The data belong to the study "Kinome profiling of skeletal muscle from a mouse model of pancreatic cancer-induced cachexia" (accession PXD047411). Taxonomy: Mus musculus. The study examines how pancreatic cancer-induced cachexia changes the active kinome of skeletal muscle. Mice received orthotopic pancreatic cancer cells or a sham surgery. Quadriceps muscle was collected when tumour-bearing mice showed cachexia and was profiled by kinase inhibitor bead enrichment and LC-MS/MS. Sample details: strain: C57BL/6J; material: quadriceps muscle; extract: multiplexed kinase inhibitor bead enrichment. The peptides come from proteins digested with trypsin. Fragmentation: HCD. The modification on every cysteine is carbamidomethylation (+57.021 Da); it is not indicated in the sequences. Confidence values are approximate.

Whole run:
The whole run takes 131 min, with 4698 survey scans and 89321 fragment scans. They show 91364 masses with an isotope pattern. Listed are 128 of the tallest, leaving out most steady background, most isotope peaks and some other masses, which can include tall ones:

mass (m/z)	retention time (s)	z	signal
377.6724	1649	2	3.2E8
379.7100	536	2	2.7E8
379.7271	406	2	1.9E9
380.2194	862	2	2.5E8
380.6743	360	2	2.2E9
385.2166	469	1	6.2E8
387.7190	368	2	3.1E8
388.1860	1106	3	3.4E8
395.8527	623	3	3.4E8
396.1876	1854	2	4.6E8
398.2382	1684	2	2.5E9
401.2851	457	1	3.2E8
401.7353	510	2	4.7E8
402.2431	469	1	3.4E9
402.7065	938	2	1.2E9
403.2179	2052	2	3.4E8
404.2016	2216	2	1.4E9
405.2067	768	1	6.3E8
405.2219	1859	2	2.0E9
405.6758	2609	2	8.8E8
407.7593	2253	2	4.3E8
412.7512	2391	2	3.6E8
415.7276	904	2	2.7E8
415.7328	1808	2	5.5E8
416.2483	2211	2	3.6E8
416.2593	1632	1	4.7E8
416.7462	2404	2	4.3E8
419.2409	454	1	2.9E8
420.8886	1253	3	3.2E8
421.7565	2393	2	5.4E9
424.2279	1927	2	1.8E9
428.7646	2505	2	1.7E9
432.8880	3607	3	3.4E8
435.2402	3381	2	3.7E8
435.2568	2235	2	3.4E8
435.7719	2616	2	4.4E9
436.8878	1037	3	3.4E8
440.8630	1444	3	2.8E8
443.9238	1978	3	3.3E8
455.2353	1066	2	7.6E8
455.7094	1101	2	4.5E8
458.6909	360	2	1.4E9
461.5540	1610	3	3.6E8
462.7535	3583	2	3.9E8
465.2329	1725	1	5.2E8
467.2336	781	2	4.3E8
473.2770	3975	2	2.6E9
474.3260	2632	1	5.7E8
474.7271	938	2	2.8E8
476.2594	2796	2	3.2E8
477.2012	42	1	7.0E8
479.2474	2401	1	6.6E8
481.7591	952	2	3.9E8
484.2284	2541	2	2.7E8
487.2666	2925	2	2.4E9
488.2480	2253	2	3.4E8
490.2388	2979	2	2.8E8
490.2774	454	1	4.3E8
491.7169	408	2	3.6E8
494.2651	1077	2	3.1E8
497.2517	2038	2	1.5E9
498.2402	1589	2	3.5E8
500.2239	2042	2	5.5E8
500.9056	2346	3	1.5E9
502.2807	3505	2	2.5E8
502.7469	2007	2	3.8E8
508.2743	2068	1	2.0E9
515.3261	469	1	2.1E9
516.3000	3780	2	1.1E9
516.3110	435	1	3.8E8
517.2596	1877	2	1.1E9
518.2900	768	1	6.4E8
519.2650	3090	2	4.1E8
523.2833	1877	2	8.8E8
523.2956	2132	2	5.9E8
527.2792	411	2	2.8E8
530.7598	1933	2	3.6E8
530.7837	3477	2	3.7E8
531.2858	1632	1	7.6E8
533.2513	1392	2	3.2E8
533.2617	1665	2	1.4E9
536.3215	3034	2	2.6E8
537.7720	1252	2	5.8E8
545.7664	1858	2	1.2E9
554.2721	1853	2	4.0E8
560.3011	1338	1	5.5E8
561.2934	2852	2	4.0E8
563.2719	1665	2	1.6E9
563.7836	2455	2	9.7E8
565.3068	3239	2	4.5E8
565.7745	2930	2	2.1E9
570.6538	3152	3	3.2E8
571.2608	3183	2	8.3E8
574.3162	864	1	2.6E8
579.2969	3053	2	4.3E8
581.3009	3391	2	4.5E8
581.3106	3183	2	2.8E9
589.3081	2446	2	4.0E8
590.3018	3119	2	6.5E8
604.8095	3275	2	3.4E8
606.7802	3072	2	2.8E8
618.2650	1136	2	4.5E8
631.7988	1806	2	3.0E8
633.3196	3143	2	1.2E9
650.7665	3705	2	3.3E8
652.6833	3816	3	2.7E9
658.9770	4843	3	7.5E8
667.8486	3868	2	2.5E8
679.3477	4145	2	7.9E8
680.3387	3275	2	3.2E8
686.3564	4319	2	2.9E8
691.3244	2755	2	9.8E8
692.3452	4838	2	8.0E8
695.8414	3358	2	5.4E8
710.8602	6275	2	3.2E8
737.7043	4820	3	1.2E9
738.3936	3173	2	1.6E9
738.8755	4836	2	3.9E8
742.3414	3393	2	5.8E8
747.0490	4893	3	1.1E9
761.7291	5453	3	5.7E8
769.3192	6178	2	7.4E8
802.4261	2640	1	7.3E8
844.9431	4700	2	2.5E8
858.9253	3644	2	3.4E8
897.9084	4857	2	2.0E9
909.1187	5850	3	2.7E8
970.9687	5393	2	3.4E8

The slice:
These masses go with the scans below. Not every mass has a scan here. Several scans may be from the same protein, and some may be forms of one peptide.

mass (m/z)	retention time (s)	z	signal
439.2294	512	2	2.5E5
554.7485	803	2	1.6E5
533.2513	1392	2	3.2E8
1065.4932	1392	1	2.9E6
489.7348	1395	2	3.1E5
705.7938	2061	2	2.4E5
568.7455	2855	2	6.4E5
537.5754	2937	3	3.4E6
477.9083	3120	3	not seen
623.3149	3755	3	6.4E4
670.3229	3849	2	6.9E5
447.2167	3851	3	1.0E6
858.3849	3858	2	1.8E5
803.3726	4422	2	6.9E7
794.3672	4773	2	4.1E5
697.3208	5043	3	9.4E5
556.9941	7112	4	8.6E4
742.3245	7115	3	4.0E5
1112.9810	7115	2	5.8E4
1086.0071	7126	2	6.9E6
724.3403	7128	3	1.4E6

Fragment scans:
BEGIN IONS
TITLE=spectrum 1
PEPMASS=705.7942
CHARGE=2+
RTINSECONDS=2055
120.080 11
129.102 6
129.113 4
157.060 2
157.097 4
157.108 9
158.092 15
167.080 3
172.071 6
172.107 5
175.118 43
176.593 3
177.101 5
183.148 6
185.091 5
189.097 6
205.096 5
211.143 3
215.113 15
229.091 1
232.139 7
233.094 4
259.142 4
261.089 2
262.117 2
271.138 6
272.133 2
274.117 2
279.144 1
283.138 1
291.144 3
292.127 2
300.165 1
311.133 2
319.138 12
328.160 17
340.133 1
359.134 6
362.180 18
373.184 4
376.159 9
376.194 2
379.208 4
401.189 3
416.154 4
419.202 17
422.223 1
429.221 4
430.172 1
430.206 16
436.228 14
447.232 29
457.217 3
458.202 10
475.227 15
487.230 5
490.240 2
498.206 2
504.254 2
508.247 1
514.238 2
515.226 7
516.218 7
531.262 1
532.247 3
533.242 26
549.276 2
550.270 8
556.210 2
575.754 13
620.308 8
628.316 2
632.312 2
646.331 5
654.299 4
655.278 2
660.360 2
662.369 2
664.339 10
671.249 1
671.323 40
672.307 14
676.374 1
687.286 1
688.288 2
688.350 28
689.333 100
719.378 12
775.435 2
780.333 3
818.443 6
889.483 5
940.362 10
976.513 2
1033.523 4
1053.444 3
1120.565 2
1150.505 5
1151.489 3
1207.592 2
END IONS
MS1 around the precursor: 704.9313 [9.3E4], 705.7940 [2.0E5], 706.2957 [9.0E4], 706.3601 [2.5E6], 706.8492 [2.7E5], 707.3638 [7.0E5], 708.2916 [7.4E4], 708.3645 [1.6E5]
Rank 1: EMPLCDQDSTSK
ID confidence: 75%
Source protein: Synaptophysin-like protein 2 (Sypl2, O89104), if the peptide is right
Explained peaks: 422.223: y4; 780.333: y7; 940.362: y8; 1053.444: y9; 1150.505: y10; 575.754: y10²⁺; 261.089: b2; 129.102: y1-H2O; 340.133: b3-H2O; 233.094: a2

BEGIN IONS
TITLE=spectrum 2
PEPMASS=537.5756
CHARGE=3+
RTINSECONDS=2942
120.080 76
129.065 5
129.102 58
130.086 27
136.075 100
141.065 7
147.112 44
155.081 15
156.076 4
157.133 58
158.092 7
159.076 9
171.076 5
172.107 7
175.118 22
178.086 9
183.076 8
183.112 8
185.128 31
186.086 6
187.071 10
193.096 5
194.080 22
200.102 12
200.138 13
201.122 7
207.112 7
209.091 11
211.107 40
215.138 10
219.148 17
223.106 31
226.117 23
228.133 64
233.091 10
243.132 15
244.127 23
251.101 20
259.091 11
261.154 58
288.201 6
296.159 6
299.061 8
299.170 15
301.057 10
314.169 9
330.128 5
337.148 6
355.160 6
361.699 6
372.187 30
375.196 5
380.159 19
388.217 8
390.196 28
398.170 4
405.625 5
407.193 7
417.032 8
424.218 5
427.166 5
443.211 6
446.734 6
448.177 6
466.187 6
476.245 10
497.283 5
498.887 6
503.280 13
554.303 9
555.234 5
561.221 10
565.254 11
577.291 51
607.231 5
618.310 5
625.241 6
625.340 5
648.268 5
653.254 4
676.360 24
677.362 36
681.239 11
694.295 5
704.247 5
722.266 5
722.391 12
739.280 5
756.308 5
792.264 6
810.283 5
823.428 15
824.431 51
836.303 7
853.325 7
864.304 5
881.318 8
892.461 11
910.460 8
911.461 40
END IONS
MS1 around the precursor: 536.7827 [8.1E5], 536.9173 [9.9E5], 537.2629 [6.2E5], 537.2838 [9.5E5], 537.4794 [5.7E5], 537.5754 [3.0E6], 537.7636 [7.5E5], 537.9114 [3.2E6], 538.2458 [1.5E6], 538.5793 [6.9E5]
Rank 1: not identified

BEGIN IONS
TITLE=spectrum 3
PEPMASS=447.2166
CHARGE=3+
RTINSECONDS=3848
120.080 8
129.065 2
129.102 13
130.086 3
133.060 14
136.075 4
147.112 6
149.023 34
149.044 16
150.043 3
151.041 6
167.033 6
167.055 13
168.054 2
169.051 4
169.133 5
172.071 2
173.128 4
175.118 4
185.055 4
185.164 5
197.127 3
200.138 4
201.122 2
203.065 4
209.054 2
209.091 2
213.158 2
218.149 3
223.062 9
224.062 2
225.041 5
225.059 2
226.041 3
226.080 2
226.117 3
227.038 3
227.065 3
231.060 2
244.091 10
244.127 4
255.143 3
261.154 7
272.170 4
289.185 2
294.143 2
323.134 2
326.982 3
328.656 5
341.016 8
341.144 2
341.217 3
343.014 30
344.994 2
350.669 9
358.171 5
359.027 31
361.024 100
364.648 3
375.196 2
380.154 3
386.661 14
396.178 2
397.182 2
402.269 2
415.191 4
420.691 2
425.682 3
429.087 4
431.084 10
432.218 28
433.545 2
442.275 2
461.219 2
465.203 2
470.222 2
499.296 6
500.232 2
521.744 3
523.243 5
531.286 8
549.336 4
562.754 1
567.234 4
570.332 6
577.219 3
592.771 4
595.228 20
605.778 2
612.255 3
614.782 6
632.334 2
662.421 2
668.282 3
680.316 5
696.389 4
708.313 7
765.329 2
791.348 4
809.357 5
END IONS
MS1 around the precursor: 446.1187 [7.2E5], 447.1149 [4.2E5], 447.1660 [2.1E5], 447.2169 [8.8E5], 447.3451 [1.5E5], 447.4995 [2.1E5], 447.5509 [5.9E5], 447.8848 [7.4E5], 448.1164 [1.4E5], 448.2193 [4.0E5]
Rank 1: DQIVDLTVGNNK and an aluminium ion in place of three protons (+23.958 Da), position not fixed by the fragments
ID confidence: 90%
Source protein: Keratin, type I cytoskeletal 9 (KRT9, P35527, Homo sapiens) (or a close relative), a common contaminant
Explained peaks: 147.112: y1; 261.154: y2; 375.196: y3; 432.218: y4; 531.286: y5; 632.334: y6; 244.091: b2; 595.228: b5; 708.313: b6; 809.357: b7; 129.102: y1-H2O; 130.086: y1-NH3; 244.127: y2-NH3; 358.171: y3-NH3; 415.191: y4-NH3; 226.080: b2-H2O; 227.065: b2-NH3; 577.219: b5-H2O; 791.348: b7-H2O; 567.234: a5; 680.316: a6

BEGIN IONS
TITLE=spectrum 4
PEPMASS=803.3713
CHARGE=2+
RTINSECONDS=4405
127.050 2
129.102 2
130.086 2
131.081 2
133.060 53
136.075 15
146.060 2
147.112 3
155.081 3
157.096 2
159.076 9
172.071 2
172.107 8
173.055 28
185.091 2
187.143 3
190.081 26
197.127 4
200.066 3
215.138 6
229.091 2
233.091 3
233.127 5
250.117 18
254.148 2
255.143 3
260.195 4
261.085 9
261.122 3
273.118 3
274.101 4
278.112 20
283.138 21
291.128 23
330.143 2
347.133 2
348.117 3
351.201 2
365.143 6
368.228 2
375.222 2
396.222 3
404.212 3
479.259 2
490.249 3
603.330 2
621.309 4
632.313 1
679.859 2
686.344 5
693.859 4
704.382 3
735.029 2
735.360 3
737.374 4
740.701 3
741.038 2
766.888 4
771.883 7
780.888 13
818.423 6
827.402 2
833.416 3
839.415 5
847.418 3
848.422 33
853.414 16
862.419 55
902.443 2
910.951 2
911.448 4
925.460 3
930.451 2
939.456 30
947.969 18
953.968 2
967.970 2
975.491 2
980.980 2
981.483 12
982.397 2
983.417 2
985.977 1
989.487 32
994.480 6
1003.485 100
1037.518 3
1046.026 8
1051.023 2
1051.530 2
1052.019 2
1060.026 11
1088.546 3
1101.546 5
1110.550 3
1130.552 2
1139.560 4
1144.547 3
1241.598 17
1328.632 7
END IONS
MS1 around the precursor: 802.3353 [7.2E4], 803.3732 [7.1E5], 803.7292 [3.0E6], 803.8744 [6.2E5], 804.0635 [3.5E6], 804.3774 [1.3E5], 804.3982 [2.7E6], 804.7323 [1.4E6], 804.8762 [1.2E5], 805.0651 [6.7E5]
Rank 1: NYSPYYNTIDDLK
ID confidence: 99%
Source protein: Keratin, type I cytoskeletal 9 (KRT9, P35527, Homo sapiens) (or a close relative), a common contaminant
Explained peaks: 147.112: y1; 260.195: y2; 375.222: y3; 490.249: y4; 603.330: y5; 704.382: y6; 818.423: y7; 981.483: y8; 1144.547: y9; 1241.598: y10; 621.309: y10²⁺; 1328.632: y11; 278.112: b2; 365.143: b3; 129.102: y1-H2O; 130.086: y1-NH3; 261.085: b2-NH3; 347.133: b3-H2O; 348.117: b3-NH3; 250.117: a2; 136.075: Imm-Y

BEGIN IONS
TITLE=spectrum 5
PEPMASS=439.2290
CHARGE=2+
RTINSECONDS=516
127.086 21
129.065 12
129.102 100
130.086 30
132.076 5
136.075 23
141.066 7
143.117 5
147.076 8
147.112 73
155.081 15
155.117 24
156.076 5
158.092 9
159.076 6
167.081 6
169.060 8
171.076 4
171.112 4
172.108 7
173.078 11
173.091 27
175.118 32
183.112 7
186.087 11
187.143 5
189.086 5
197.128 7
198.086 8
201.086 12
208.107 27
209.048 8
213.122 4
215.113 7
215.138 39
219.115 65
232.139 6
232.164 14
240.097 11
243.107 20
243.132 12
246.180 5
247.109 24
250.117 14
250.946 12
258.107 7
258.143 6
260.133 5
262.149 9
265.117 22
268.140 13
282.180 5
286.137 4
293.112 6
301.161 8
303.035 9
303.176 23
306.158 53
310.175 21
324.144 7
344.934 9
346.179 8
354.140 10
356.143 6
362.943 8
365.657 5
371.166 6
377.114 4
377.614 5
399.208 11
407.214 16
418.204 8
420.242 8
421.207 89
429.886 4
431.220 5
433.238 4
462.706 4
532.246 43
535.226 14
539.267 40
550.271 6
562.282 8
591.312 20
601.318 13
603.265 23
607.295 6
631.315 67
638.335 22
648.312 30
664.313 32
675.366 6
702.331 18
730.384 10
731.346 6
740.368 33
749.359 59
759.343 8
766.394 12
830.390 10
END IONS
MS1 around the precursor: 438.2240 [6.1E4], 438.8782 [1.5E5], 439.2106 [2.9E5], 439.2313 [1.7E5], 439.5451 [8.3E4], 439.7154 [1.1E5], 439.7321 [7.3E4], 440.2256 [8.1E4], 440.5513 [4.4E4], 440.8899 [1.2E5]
Rank 1: KTLNDMR
ID confidence: 85%
Source protein: Keratin, type I cytoskeletal 9 (KRT9, P35527, Homo sapiens) (or a close relative), a common contaminant
Explained peaks: 175.118: y1; 306.158: y2; 535.226: y4; 648.312: y5; 749.359: y6; 158.092: y1-NH3; 731.346: y6-H2O; 213.122: b2-NH3

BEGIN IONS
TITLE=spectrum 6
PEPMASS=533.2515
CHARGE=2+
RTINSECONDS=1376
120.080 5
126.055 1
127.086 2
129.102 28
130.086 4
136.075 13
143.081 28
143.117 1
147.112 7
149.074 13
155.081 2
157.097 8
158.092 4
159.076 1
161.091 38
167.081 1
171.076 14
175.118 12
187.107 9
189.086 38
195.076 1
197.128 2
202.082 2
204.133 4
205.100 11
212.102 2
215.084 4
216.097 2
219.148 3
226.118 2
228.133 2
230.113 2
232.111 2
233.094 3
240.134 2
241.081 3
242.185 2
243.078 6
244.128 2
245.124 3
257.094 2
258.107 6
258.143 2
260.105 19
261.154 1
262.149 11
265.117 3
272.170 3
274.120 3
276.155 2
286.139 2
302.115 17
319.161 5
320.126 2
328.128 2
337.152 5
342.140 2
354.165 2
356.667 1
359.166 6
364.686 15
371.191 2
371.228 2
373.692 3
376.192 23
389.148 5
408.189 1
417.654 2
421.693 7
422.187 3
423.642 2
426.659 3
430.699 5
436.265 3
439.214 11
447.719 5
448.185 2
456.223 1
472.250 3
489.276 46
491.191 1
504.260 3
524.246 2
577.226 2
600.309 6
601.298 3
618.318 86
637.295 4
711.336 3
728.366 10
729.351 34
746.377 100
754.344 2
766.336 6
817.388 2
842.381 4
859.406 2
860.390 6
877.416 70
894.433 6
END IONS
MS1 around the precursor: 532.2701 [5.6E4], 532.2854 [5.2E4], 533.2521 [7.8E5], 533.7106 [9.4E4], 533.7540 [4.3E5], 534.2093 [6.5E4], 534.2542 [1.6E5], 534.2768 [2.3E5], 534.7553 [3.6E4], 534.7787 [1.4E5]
Rank 1: STMQELNSR
ID confidence: 99%
Source protein: Keratin, type I cytoskeletal 9 (KRT9, P35527, Homo sapiens) (or a close relative), a common contaminant
Explained peaks: 175.118: y1; 262.149: y2; 376.192: y3; 489.276: y4; 618.318: y5; 746.377: y6; 373.692: y6²⁺; 877.416: y7; 439.214: y7²⁺; 189.086: b2; 320.126: b3; 448.185: b4; 577.226: b5; 158.092: y1-NH3; 245.124: y2-NH3; 359.166: y3-NH3; 472.250: y4-NH3; 600.309: y5-H2O; 601.298: y5-NH3; 728.366: y6-H2O; 729.351: y6-NH3; 364.686: y6-H2O²⁺; 859.406: y7-H2O; 860.390: y7-NH3; 430.699: y7-NH3²⁺; 171.076: b2-H2O; 302.115: b3-H2O; 161.091: a2; 524.246: precursor-H2O²⁺; 202.082: internal-NS; 205.100: internal-TM-CO; 215.084: internal-TM-H2O; 228.133: internal-LN; 230.113: internal-QE-CO; 232.111: internal-MQ-CO; 233.094: internal-TM; 258.107: internal-QE; 260.105: internal-MQ; 371.191: internal-QEL; 389.148: internal-MQE

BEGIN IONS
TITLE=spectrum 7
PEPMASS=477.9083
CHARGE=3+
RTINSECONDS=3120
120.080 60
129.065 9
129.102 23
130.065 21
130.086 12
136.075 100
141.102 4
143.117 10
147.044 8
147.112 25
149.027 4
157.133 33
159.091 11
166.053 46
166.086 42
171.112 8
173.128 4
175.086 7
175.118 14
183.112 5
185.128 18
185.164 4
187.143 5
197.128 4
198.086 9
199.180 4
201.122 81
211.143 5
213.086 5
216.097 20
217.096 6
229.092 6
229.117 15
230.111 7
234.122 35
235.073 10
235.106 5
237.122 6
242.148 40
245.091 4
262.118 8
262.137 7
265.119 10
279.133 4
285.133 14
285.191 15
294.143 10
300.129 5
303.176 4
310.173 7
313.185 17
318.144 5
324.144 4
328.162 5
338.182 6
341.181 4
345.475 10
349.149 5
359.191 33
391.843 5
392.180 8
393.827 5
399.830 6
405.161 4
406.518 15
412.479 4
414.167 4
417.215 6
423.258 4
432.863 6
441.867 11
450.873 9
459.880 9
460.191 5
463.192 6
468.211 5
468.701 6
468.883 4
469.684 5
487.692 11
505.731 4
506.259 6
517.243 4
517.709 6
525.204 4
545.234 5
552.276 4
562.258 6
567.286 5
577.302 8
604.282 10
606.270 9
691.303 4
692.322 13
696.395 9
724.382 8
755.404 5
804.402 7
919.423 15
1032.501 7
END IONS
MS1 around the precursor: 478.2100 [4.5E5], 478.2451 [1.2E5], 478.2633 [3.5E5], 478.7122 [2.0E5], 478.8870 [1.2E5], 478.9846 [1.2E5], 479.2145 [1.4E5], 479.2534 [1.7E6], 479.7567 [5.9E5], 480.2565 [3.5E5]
Rank 1: LGSAALDSIHEYR
ID confidence: 99%
Source protein: Patatin-like phospholipase domain-containing protein 7 (Pnpla7, A2AJ88)
Explained peaks: 175.118: y1; 338.182: y2; 604.282: y4; 359.191: y5²⁺; 804.402: y6; 919.423: y7; 1032.501: y8; 552.276: y9²⁺; 171.112: b2; 143.117: a2; 136.075: Imm-Y

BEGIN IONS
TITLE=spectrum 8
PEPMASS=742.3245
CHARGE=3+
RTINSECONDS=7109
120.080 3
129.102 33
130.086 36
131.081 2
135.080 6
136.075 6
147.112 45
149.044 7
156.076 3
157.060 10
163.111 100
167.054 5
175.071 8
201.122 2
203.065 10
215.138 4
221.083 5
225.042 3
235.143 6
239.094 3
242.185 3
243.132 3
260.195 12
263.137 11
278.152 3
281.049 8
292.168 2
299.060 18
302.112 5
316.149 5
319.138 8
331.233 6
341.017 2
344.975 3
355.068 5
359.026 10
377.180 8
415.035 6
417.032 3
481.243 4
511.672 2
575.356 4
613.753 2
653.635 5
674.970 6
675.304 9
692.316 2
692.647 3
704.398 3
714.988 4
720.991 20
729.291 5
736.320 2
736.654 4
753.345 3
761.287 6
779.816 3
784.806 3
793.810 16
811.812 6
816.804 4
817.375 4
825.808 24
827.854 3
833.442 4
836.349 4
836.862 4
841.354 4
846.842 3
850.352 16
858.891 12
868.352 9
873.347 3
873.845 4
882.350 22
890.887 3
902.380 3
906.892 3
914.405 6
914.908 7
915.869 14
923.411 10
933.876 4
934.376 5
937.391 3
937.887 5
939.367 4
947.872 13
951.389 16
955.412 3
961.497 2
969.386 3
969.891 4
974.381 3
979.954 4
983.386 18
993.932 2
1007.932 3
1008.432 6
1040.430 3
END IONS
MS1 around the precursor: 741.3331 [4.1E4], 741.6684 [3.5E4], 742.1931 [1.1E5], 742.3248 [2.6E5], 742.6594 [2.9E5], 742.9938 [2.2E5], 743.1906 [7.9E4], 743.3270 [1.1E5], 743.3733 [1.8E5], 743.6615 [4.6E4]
Rank 1: SDLEM(ox)QYETLQEELMALK plus a calcium ion in place of two protons (+37.947 Da), site not determined
ID confidence: 90%
Source protein: Keratin, type I cytoskeletal 9 (KRT9, P35527, Homo sapiens) (or a close relative), a common contaminant
Explained peaks: 147.112: y1; 260.195: y2; 331.233: y3; 575.356: y5; 704.398: y6; 833.442: y7; 961.497: y8; 753.345: y12²⁺; 817.375: y13²⁺; 890.887: y14²⁺; 955.412: y15²⁺; 674.970: y16³⁺; 203.065: b2; 316.149: b3; 129.102: y1-H2O; 130.086: y1-NH3; 242.185: y2-H2O; 858.891: y14-CH4SO²⁺; 923.411: y15-CH4SO²⁺; 175.071: a2; 720.991: precursor-CH4SO³⁺; 736.320: precursor-H2O³⁺; 736.654: precursor-NH3³⁺; 136.075: Imm-Y; 675.304: y16³⁺ isotope

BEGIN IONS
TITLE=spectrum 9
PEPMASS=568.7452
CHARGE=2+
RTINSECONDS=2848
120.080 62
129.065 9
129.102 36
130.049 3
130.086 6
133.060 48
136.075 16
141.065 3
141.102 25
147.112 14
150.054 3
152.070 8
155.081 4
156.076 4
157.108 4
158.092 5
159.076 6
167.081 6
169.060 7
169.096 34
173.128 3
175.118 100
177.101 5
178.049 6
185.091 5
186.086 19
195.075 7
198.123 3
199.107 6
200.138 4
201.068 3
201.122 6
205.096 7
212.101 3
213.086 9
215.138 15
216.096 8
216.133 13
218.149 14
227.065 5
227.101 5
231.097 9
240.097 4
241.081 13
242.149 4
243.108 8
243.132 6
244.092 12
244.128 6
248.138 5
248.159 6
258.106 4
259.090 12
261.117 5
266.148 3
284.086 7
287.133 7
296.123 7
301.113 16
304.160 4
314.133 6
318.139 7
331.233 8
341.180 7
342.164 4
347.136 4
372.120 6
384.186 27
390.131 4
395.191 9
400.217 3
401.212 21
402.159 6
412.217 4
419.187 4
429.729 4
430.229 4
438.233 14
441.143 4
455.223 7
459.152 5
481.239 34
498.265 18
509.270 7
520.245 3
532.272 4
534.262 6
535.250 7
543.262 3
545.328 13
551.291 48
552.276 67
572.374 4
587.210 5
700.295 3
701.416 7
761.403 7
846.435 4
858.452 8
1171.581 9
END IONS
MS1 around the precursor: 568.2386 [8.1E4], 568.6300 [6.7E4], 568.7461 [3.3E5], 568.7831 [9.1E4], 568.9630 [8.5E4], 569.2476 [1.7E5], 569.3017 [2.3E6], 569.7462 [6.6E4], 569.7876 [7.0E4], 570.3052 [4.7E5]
Rank 1: EEMSQLTGQN
ID confidence: 90%
Source protein: Keratin, type I cytoskeletal 9 (KRT9, P35527, Homo sapiens) (or a close relative), a common contaminant
Explained peaks: 133.060: y1; 261.117: y2; 318.139: y3; 419.187: y4; 532.272: y5; 259.090: b2; 390.131: b3; 243.108: y2-H2O; 244.092: y2-NH3; 301.113: y3-NH3; 402.159: y4-NH3; 241.081: b2-H2O; 372.120: b3-H2O; 459.152: b4-H2O; 587.210: b5-H2O; 700.295: b6-H2O; 231.097: a2

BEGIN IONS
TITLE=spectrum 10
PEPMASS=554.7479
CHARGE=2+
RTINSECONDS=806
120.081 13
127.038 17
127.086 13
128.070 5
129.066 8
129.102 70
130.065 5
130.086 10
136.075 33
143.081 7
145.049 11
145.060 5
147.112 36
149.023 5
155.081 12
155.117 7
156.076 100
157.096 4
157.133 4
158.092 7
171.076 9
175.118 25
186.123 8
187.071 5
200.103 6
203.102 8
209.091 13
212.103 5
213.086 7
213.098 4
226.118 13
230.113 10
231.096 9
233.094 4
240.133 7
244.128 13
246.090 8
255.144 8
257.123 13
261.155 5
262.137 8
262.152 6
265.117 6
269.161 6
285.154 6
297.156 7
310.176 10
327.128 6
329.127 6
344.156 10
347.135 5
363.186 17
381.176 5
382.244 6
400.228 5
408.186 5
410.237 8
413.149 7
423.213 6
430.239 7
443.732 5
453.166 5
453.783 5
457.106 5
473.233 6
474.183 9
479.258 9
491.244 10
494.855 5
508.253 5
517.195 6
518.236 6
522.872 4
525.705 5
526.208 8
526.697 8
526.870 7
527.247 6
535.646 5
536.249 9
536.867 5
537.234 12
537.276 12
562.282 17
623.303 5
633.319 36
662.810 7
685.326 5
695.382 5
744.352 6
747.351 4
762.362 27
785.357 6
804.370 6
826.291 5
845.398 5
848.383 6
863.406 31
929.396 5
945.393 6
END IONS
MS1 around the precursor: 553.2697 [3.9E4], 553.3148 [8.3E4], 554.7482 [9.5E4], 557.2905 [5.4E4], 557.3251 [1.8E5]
Rank 1: GGMTEAAQTDK
ID confidence: 99%
Source protein: BAG family molecular chaperone regulator 3 (Bag3, Q9JLV1)
Explained peaks: 147.112: y1; 262.137: y2; 363.186: y3; 491.244: y4; 562.282: y5; 633.319: y6; 762.362: y7; 863.406: y8; 246.090: b3; 347.135: b4; 129.102: y1-H2O; 130.086: y1-NH3; 244.128: y2-H2O; 473.233: y4-H2O; 744.352: y7-H2O; 845.398: y8-H2O; 329.127: b4-H2O

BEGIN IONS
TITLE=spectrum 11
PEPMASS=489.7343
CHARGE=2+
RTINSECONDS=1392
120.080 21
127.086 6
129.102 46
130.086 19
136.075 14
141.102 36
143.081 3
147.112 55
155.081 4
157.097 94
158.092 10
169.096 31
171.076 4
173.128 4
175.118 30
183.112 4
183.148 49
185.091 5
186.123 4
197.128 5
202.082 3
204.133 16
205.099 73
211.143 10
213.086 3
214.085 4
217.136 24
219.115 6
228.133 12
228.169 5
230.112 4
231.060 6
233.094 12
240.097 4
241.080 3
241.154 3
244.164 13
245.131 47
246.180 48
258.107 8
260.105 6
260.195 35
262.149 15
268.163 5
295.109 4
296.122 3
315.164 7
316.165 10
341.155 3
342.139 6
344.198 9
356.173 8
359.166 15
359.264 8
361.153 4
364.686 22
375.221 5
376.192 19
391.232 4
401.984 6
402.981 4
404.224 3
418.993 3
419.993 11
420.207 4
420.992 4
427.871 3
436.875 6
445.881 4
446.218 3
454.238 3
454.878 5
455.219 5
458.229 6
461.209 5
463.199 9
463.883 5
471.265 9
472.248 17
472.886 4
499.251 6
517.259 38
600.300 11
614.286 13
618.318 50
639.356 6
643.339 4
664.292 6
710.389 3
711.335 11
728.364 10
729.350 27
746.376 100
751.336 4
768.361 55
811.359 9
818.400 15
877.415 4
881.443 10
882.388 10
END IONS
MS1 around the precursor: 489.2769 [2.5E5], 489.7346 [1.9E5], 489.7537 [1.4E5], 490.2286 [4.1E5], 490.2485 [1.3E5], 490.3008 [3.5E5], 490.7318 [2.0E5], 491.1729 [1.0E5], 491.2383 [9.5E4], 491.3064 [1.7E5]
Relative to scan 6, this peptide measures about 87.03 Da lighter. Shared peaks include that scan's y1, y2, y3, y5, y6 and y7. Shifted by that mass: scan 6's b3 to 233.094 (b2 here), b4 to 361.153 (b3 here).
Rank 1: TMQELNSR
ID confidence: 99%
Source protein: Keratin, type I cytoskeletal 9 (KRT9, P35527, Homo sapiens) (or a close relative), a common contaminant
Explained peaks: 175.118: y1; 262.149: y2; 376.192: y3; 618.318: y5; 746.376: y6; 877.415: y7; 233.094: b2; 361.153: b3; 158.092: y1-NH3; 359.166: y3-NH3; 471.265: y4-H2O; 472.248: y4-NH3; 728.364: y6-H2O; 729.350: y6-NH3; 364.686: y6-H2O²⁺; 205.099: a2; 315.164: internal-LNS

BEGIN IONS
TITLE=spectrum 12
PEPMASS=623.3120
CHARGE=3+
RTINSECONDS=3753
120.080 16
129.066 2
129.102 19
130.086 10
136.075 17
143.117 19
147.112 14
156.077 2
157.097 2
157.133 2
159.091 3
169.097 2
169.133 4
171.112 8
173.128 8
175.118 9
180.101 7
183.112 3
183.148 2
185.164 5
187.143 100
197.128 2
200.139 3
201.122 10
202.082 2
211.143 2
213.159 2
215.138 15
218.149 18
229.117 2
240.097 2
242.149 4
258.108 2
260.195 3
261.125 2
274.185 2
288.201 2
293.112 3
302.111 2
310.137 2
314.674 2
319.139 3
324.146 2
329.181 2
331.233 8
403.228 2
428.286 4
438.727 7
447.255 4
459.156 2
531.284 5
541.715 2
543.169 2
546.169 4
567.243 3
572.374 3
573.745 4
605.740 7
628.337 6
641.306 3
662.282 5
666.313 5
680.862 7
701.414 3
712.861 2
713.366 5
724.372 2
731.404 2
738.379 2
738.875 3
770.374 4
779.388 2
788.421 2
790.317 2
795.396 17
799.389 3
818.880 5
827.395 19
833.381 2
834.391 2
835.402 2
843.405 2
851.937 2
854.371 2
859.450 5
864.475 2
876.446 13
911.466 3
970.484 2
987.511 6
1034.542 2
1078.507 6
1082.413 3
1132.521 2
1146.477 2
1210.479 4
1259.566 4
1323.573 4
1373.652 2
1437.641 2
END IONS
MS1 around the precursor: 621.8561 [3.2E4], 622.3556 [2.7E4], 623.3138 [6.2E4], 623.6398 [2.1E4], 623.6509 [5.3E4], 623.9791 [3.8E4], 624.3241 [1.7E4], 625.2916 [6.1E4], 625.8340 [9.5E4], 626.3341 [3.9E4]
Rank 1: TLNDM(ox)RQEYEQLIAK
ID confidence: 95%
Source protein: Keratin, type I cytoskeletal 9 (KRT9, P35527, Homo sapiens) (or a close relative), a common contaminant
Explained peaks: 147.112: y1; 218.149: y2; 331.233: y3; 572.374: y5; 701.414: y6; 864.475: y7; 712.861: y11²⁺; 770.374: y12²⁺; 827.395: y13²⁺; 215.138: b2; 329.181: b3; 129.102: y1-H2O; 130.086: y1-NH3; 200.139: y2-H2O; 201.122: y2-NH3; 680.862: y11-CH4SO²⁺; 738.379: y12-CH4SO²⁺; 795.396: y13-CH4SO²⁺; 818.880: y13-NH3²⁺; 197.128: b2-H2O; 187.143: a2; 240.097: internal-QE-H2O; 242.149: internal-QL; 258.108: internal-QE; 293.112: internal-EY; 136.075: Imm-Y; 738.875: y12-CH4SO²⁺ isotope

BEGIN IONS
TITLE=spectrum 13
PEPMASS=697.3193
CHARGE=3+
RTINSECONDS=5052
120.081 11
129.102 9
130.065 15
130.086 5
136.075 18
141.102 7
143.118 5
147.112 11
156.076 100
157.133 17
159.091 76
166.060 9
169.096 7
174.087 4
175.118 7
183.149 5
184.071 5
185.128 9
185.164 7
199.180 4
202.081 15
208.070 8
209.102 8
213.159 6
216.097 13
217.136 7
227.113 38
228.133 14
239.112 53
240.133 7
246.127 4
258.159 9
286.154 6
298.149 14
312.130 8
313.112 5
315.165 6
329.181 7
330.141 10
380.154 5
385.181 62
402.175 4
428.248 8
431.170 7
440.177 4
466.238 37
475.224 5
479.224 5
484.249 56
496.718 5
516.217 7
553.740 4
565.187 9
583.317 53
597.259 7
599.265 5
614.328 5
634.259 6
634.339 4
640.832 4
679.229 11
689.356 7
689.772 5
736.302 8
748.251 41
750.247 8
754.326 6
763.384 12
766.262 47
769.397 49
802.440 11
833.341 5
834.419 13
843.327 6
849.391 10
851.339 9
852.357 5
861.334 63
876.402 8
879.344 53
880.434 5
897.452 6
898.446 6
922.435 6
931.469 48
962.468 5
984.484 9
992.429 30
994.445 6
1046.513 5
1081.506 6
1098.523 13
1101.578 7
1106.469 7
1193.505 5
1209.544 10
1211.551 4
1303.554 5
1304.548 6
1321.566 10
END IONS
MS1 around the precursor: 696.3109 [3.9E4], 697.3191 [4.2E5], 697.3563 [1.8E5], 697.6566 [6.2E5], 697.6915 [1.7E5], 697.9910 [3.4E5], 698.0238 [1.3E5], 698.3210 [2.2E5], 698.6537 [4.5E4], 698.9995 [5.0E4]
Rank 1: no peptide assigned

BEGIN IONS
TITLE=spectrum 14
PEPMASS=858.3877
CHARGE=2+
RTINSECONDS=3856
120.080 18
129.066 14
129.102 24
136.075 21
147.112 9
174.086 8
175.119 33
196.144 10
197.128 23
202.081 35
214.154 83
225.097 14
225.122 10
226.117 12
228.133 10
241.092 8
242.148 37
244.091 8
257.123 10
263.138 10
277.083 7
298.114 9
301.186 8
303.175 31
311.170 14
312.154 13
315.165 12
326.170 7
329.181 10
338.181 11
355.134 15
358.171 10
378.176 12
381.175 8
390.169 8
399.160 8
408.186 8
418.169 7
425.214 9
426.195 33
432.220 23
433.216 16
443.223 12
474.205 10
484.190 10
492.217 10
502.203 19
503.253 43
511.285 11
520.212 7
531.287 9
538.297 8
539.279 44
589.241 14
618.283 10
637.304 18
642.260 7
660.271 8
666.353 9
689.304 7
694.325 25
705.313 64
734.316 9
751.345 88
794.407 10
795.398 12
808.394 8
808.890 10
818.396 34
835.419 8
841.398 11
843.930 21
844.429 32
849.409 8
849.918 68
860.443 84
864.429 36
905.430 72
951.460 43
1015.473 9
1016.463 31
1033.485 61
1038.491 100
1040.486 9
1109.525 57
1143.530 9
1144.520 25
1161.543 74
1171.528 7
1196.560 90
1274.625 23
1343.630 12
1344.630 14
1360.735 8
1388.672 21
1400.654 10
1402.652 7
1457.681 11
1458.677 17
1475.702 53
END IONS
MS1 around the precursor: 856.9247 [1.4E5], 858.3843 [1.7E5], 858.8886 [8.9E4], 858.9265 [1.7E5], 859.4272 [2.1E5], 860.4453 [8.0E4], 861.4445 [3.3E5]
Rank 1: GGSGGGFSASSLGGGFGGGSR
ID confidence: 99%
Source protein: Keratin, type I cytoskeletal 9 (KRT9, P35527, Homo sapiens) (or a close relative), a common contaminant
Explained peaks: 175.119: y1; 433.216: y5; 637.304: y7; 694.325: y8; 751.345: y9; 864.429: y10; 951.460: y11; 1038.491: y12; 1109.525: y13; 1196.560: y14; 1343.630: y15; 1400.654: y16; 1457.681: y17; 202.081: b3; 520.212: b7; 734.316: y9-NH3; 241.092: b4-H2O; 298.114: b5-H2O; 355.134: b6-H2O; 502.203: b7-H2O; 660.271: b9-H2O; 174.086: a3; 492.217: a7; 228.133: internal-LGG; 315.165: internal-SLGG; 120.080: Imm-F; 1344.630: y15 isotope; 1458.677: y17 isotope

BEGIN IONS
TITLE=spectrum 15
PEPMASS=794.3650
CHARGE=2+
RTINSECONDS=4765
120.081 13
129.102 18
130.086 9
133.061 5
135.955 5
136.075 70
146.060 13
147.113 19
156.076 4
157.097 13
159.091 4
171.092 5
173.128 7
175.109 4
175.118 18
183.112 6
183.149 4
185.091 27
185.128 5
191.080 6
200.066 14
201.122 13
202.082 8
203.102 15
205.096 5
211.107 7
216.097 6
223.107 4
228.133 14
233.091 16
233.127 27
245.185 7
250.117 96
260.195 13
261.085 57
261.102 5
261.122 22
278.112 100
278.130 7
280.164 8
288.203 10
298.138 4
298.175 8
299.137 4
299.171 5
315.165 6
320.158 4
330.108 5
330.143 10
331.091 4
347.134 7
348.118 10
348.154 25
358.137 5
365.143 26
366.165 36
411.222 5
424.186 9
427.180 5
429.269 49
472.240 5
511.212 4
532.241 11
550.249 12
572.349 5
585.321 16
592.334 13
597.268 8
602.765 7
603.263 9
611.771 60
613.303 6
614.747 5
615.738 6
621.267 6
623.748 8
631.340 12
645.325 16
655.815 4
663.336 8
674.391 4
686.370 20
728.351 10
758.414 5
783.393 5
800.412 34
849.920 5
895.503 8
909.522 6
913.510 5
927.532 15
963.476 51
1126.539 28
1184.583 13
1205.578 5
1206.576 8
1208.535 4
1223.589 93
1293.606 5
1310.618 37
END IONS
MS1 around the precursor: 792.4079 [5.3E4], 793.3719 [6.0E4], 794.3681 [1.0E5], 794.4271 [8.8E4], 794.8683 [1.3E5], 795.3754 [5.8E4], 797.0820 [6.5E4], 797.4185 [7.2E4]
Rank 1: NYSPYYNTID(-h2o)DLK
ID confidence: 45%
Alternatives: NYSPYYNTIDD(-h2o)LK (prob. 45%)
The peaks do not settle the modification site.
Source protein: Keratin, type I cytoskeletal 9 (KRT9, P35527, Homo sapiens) (or a close relative), a common contaminant
Explained peaks, assuming the first: 147.113: y1; 260.195: y2; 472.240: y4; 585.321: y5; 686.370: y6; 800.412: y7; 963.476: y8; 1126.539: y9; 1223.589: y10; 1310.618: y11; 655.815: y11²⁺; 278.112: b2; 365.143: b3; 129.102: y1-H2O; 130.086: y1-NH3; 783.393: y7-NH3; 1205.578: y10-H2O; 1206.576: y10-NH3; 1293.606: y11-NH3; 261.085: b2-NH3; 347.134: b3-H2O; 348.118: b3-NH3; 250.117: a2; 157.097: internal-SP-CO; 183.112: internal-ID(-h2o)-CO; 185.091: internal-SP; 211.107: internal-ID(-h2o); 216.097: internal-NT; 233.127: internal-PY-CO; 261.122: internal-PY; 330.143: internal-YSP-H2O; 348.154: internal-YSP; 424.186: internal-PYY; 427.180: internal-TID(-h2o)D; 136.075: Imm-Y

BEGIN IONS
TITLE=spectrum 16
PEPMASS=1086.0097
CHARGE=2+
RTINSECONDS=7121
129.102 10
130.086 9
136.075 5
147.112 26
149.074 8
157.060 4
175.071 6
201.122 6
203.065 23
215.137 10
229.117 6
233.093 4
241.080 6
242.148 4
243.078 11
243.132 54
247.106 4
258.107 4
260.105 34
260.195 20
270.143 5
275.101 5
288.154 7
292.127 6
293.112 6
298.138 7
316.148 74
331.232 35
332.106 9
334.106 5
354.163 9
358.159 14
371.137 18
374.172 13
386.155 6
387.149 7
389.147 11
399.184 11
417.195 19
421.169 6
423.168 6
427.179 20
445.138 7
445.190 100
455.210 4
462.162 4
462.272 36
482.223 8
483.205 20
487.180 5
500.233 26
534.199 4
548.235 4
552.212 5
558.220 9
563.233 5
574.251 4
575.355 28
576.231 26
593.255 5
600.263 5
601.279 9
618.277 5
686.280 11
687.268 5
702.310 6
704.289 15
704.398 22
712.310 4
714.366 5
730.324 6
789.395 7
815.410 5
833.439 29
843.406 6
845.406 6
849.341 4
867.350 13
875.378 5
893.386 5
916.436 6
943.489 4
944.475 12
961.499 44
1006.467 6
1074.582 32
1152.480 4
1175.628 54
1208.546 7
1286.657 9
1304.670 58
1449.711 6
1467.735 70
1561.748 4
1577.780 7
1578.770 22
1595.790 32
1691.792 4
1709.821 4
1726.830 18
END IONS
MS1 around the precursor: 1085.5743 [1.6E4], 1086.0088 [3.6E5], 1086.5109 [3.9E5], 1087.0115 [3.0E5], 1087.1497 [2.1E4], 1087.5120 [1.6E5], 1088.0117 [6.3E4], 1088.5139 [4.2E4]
Against scan 8, this peptide measures about 53.95 Da lighter. Shared peaks include scan 8's b3, y1, y2, y3, y5, y6, y7 and y8.
Rank 1: SDLEMQYETLQEELMALK
ID confidence: 99%
Source protein: Keratin, type I cytoskeletal 9 (KRT9, P35527, Homo sapiens) (or a close relative), a common contaminant
Explained peaks: 147.112: y1; 260.195: y2; 331.232: y3; 462.272: y4; 575.355: y5; 704.398: y6; 833.439: y7; 961.499: y8; 1074.582: y9; 1175.628: y10; 1304.670: y11; 1467.735: y12; 1595.790: y13; 1726.830: y14; 203.065: b2; 316.148: b3; 445.190: b4; 576.231: b5; 704.289: b6; 867.350: b7; 129.102: y1-H2O; 130.086: y1-NH3; 943.489: y8-H2O; 944.475: y8-NH3; 1286.657: y11-H2O; 1449.711: y12-H2O; 1577.780: y13-H2O; 1578.770: y13-NH3; 789.395: y13-H2O²⁺; 298.138: b3-H2O; 427.179: b4-H2O; 558.220: b5-H2O; 686.280: b6-H2O; 687.268: b6-NH3; 849.341: b7-H2O; 175.071: a2; 288.154: a3; 417.195: a4; 548.235: a5; 201.122: internal-DL-CO; 215.137: internal-TL; 229.117: internal-DL; 242.148: internal-LQ; 243.132: internal-LE; 258.107: internal-QE; 260.105: internal-MQ; 275.101: internal-YE-H2O; 292.127: internal-QY; 293.112: internal-YE; 358.159: internal-DLE; 371.137: internal-EMQ-H2O; 374.172: internal-LEM; 387.149: internal-QEE; 389.147: internal-EMQ; 421.169: internal-QYE; 423.168: internal-MQY; 500.233: internal-LQEE; 552.212: internal-EMQY; 136.075: Imm-Y

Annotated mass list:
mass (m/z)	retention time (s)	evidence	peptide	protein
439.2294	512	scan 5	KTLNDMR	KRT9 of Homo sapiens (or a close relative), a contaminant
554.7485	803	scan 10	GGMTEAAQTDK	Bag3
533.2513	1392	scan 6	STMQELNSR	KRT9 of Homo sapiens (or a close relative), a contaminant
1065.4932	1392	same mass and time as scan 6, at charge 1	STMQELNSR	KRT9 of Homo sapiens (or a close relative), a contaminant
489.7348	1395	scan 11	TMQELNSR	KRT9 of Homo sapiens (or a close relative), a contaminant
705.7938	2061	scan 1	EMPLCDQDSTSK (uncertain)	Sypl2, if the peptide is right
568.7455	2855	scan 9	EEMSQLTGQN	KRT9 of Homo sapiens (or a close relative), a contaminant
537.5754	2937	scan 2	unknown	-
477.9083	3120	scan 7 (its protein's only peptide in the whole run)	LGSAALDSIHEYR	Pnpla7 (rests on one peptide)
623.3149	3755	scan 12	TLNDM(ox)RQEYEQLIAK	KRT9 of Homo sapiens (or a close relative), a contaminant
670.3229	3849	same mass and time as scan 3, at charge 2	DQIVDLTVGNNK with an aluminium ion in place of three protons (+23.958 Da); the site is not settled	KRT9 of Homo sapiens (or a close relative), a contaminant
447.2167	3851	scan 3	DQIVDLTVGNNK, carrying an aluminium ion in place of three protons (+23.958 Da) at an undetermined site	KRT9 of Homo sapiens (or a close relative), a contaminant
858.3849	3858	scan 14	GGSGGGFSASSLGGGFGGGSR	KRT9 of Homo sapiens (or a close relative), a contaminant
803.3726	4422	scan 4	NYSPYYNTIDDLK	KRT9 of Homo sapiens (or a close relative), a contaminant
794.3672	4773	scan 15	NYSPYYNTID(-h2o)DLK (site uncertain)	KRT9 of Homo sapiens (or a close relative), a contaminant
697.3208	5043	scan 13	unknown	-
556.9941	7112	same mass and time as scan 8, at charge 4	SDLEM(ox)QYETLQEELMALK, carrying a calcium ion in place of two protons (+37.947 Da) at an undetermined site	KRT9 of Homo sapiens (or a close relative), a contaminant
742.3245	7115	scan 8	SDLEM(ox)QYETLQEELMALK and a calcium ion in place of two protons (+37.947 Da), position not fixed by the fragments	KRT9 of Homo sapiens (or a close relative), a contaminant
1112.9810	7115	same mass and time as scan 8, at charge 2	SDLEM(ox)QYETLQEELMALK and a calcium ion in place of two protons (+37.947 Da), position not fixed by the fragments	KRT9 of Homo sapiens (or a close relative), a contaminant
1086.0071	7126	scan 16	SDLEMQYETLQEELMALK	KRT9 of Homo sapiens (or a close relative), a contaminant
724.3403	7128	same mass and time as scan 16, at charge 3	SDLEMQYETLQEELMALK	KRT9 of Homo sapiens (or a close relative), a contaminant

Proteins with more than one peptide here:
- Scans 3, 4, 5, 6, 8, 9, 11, 12, 14, 15 and 16: 9 peptides of Keratin, type I cytoskeletal 9 (KRT9, P35527, Homo sapiens), a common contaminant. These scans cover residues 75-95, 155-163, 200-224, 272-289, 294-303 and 321-336 of its 623 residues.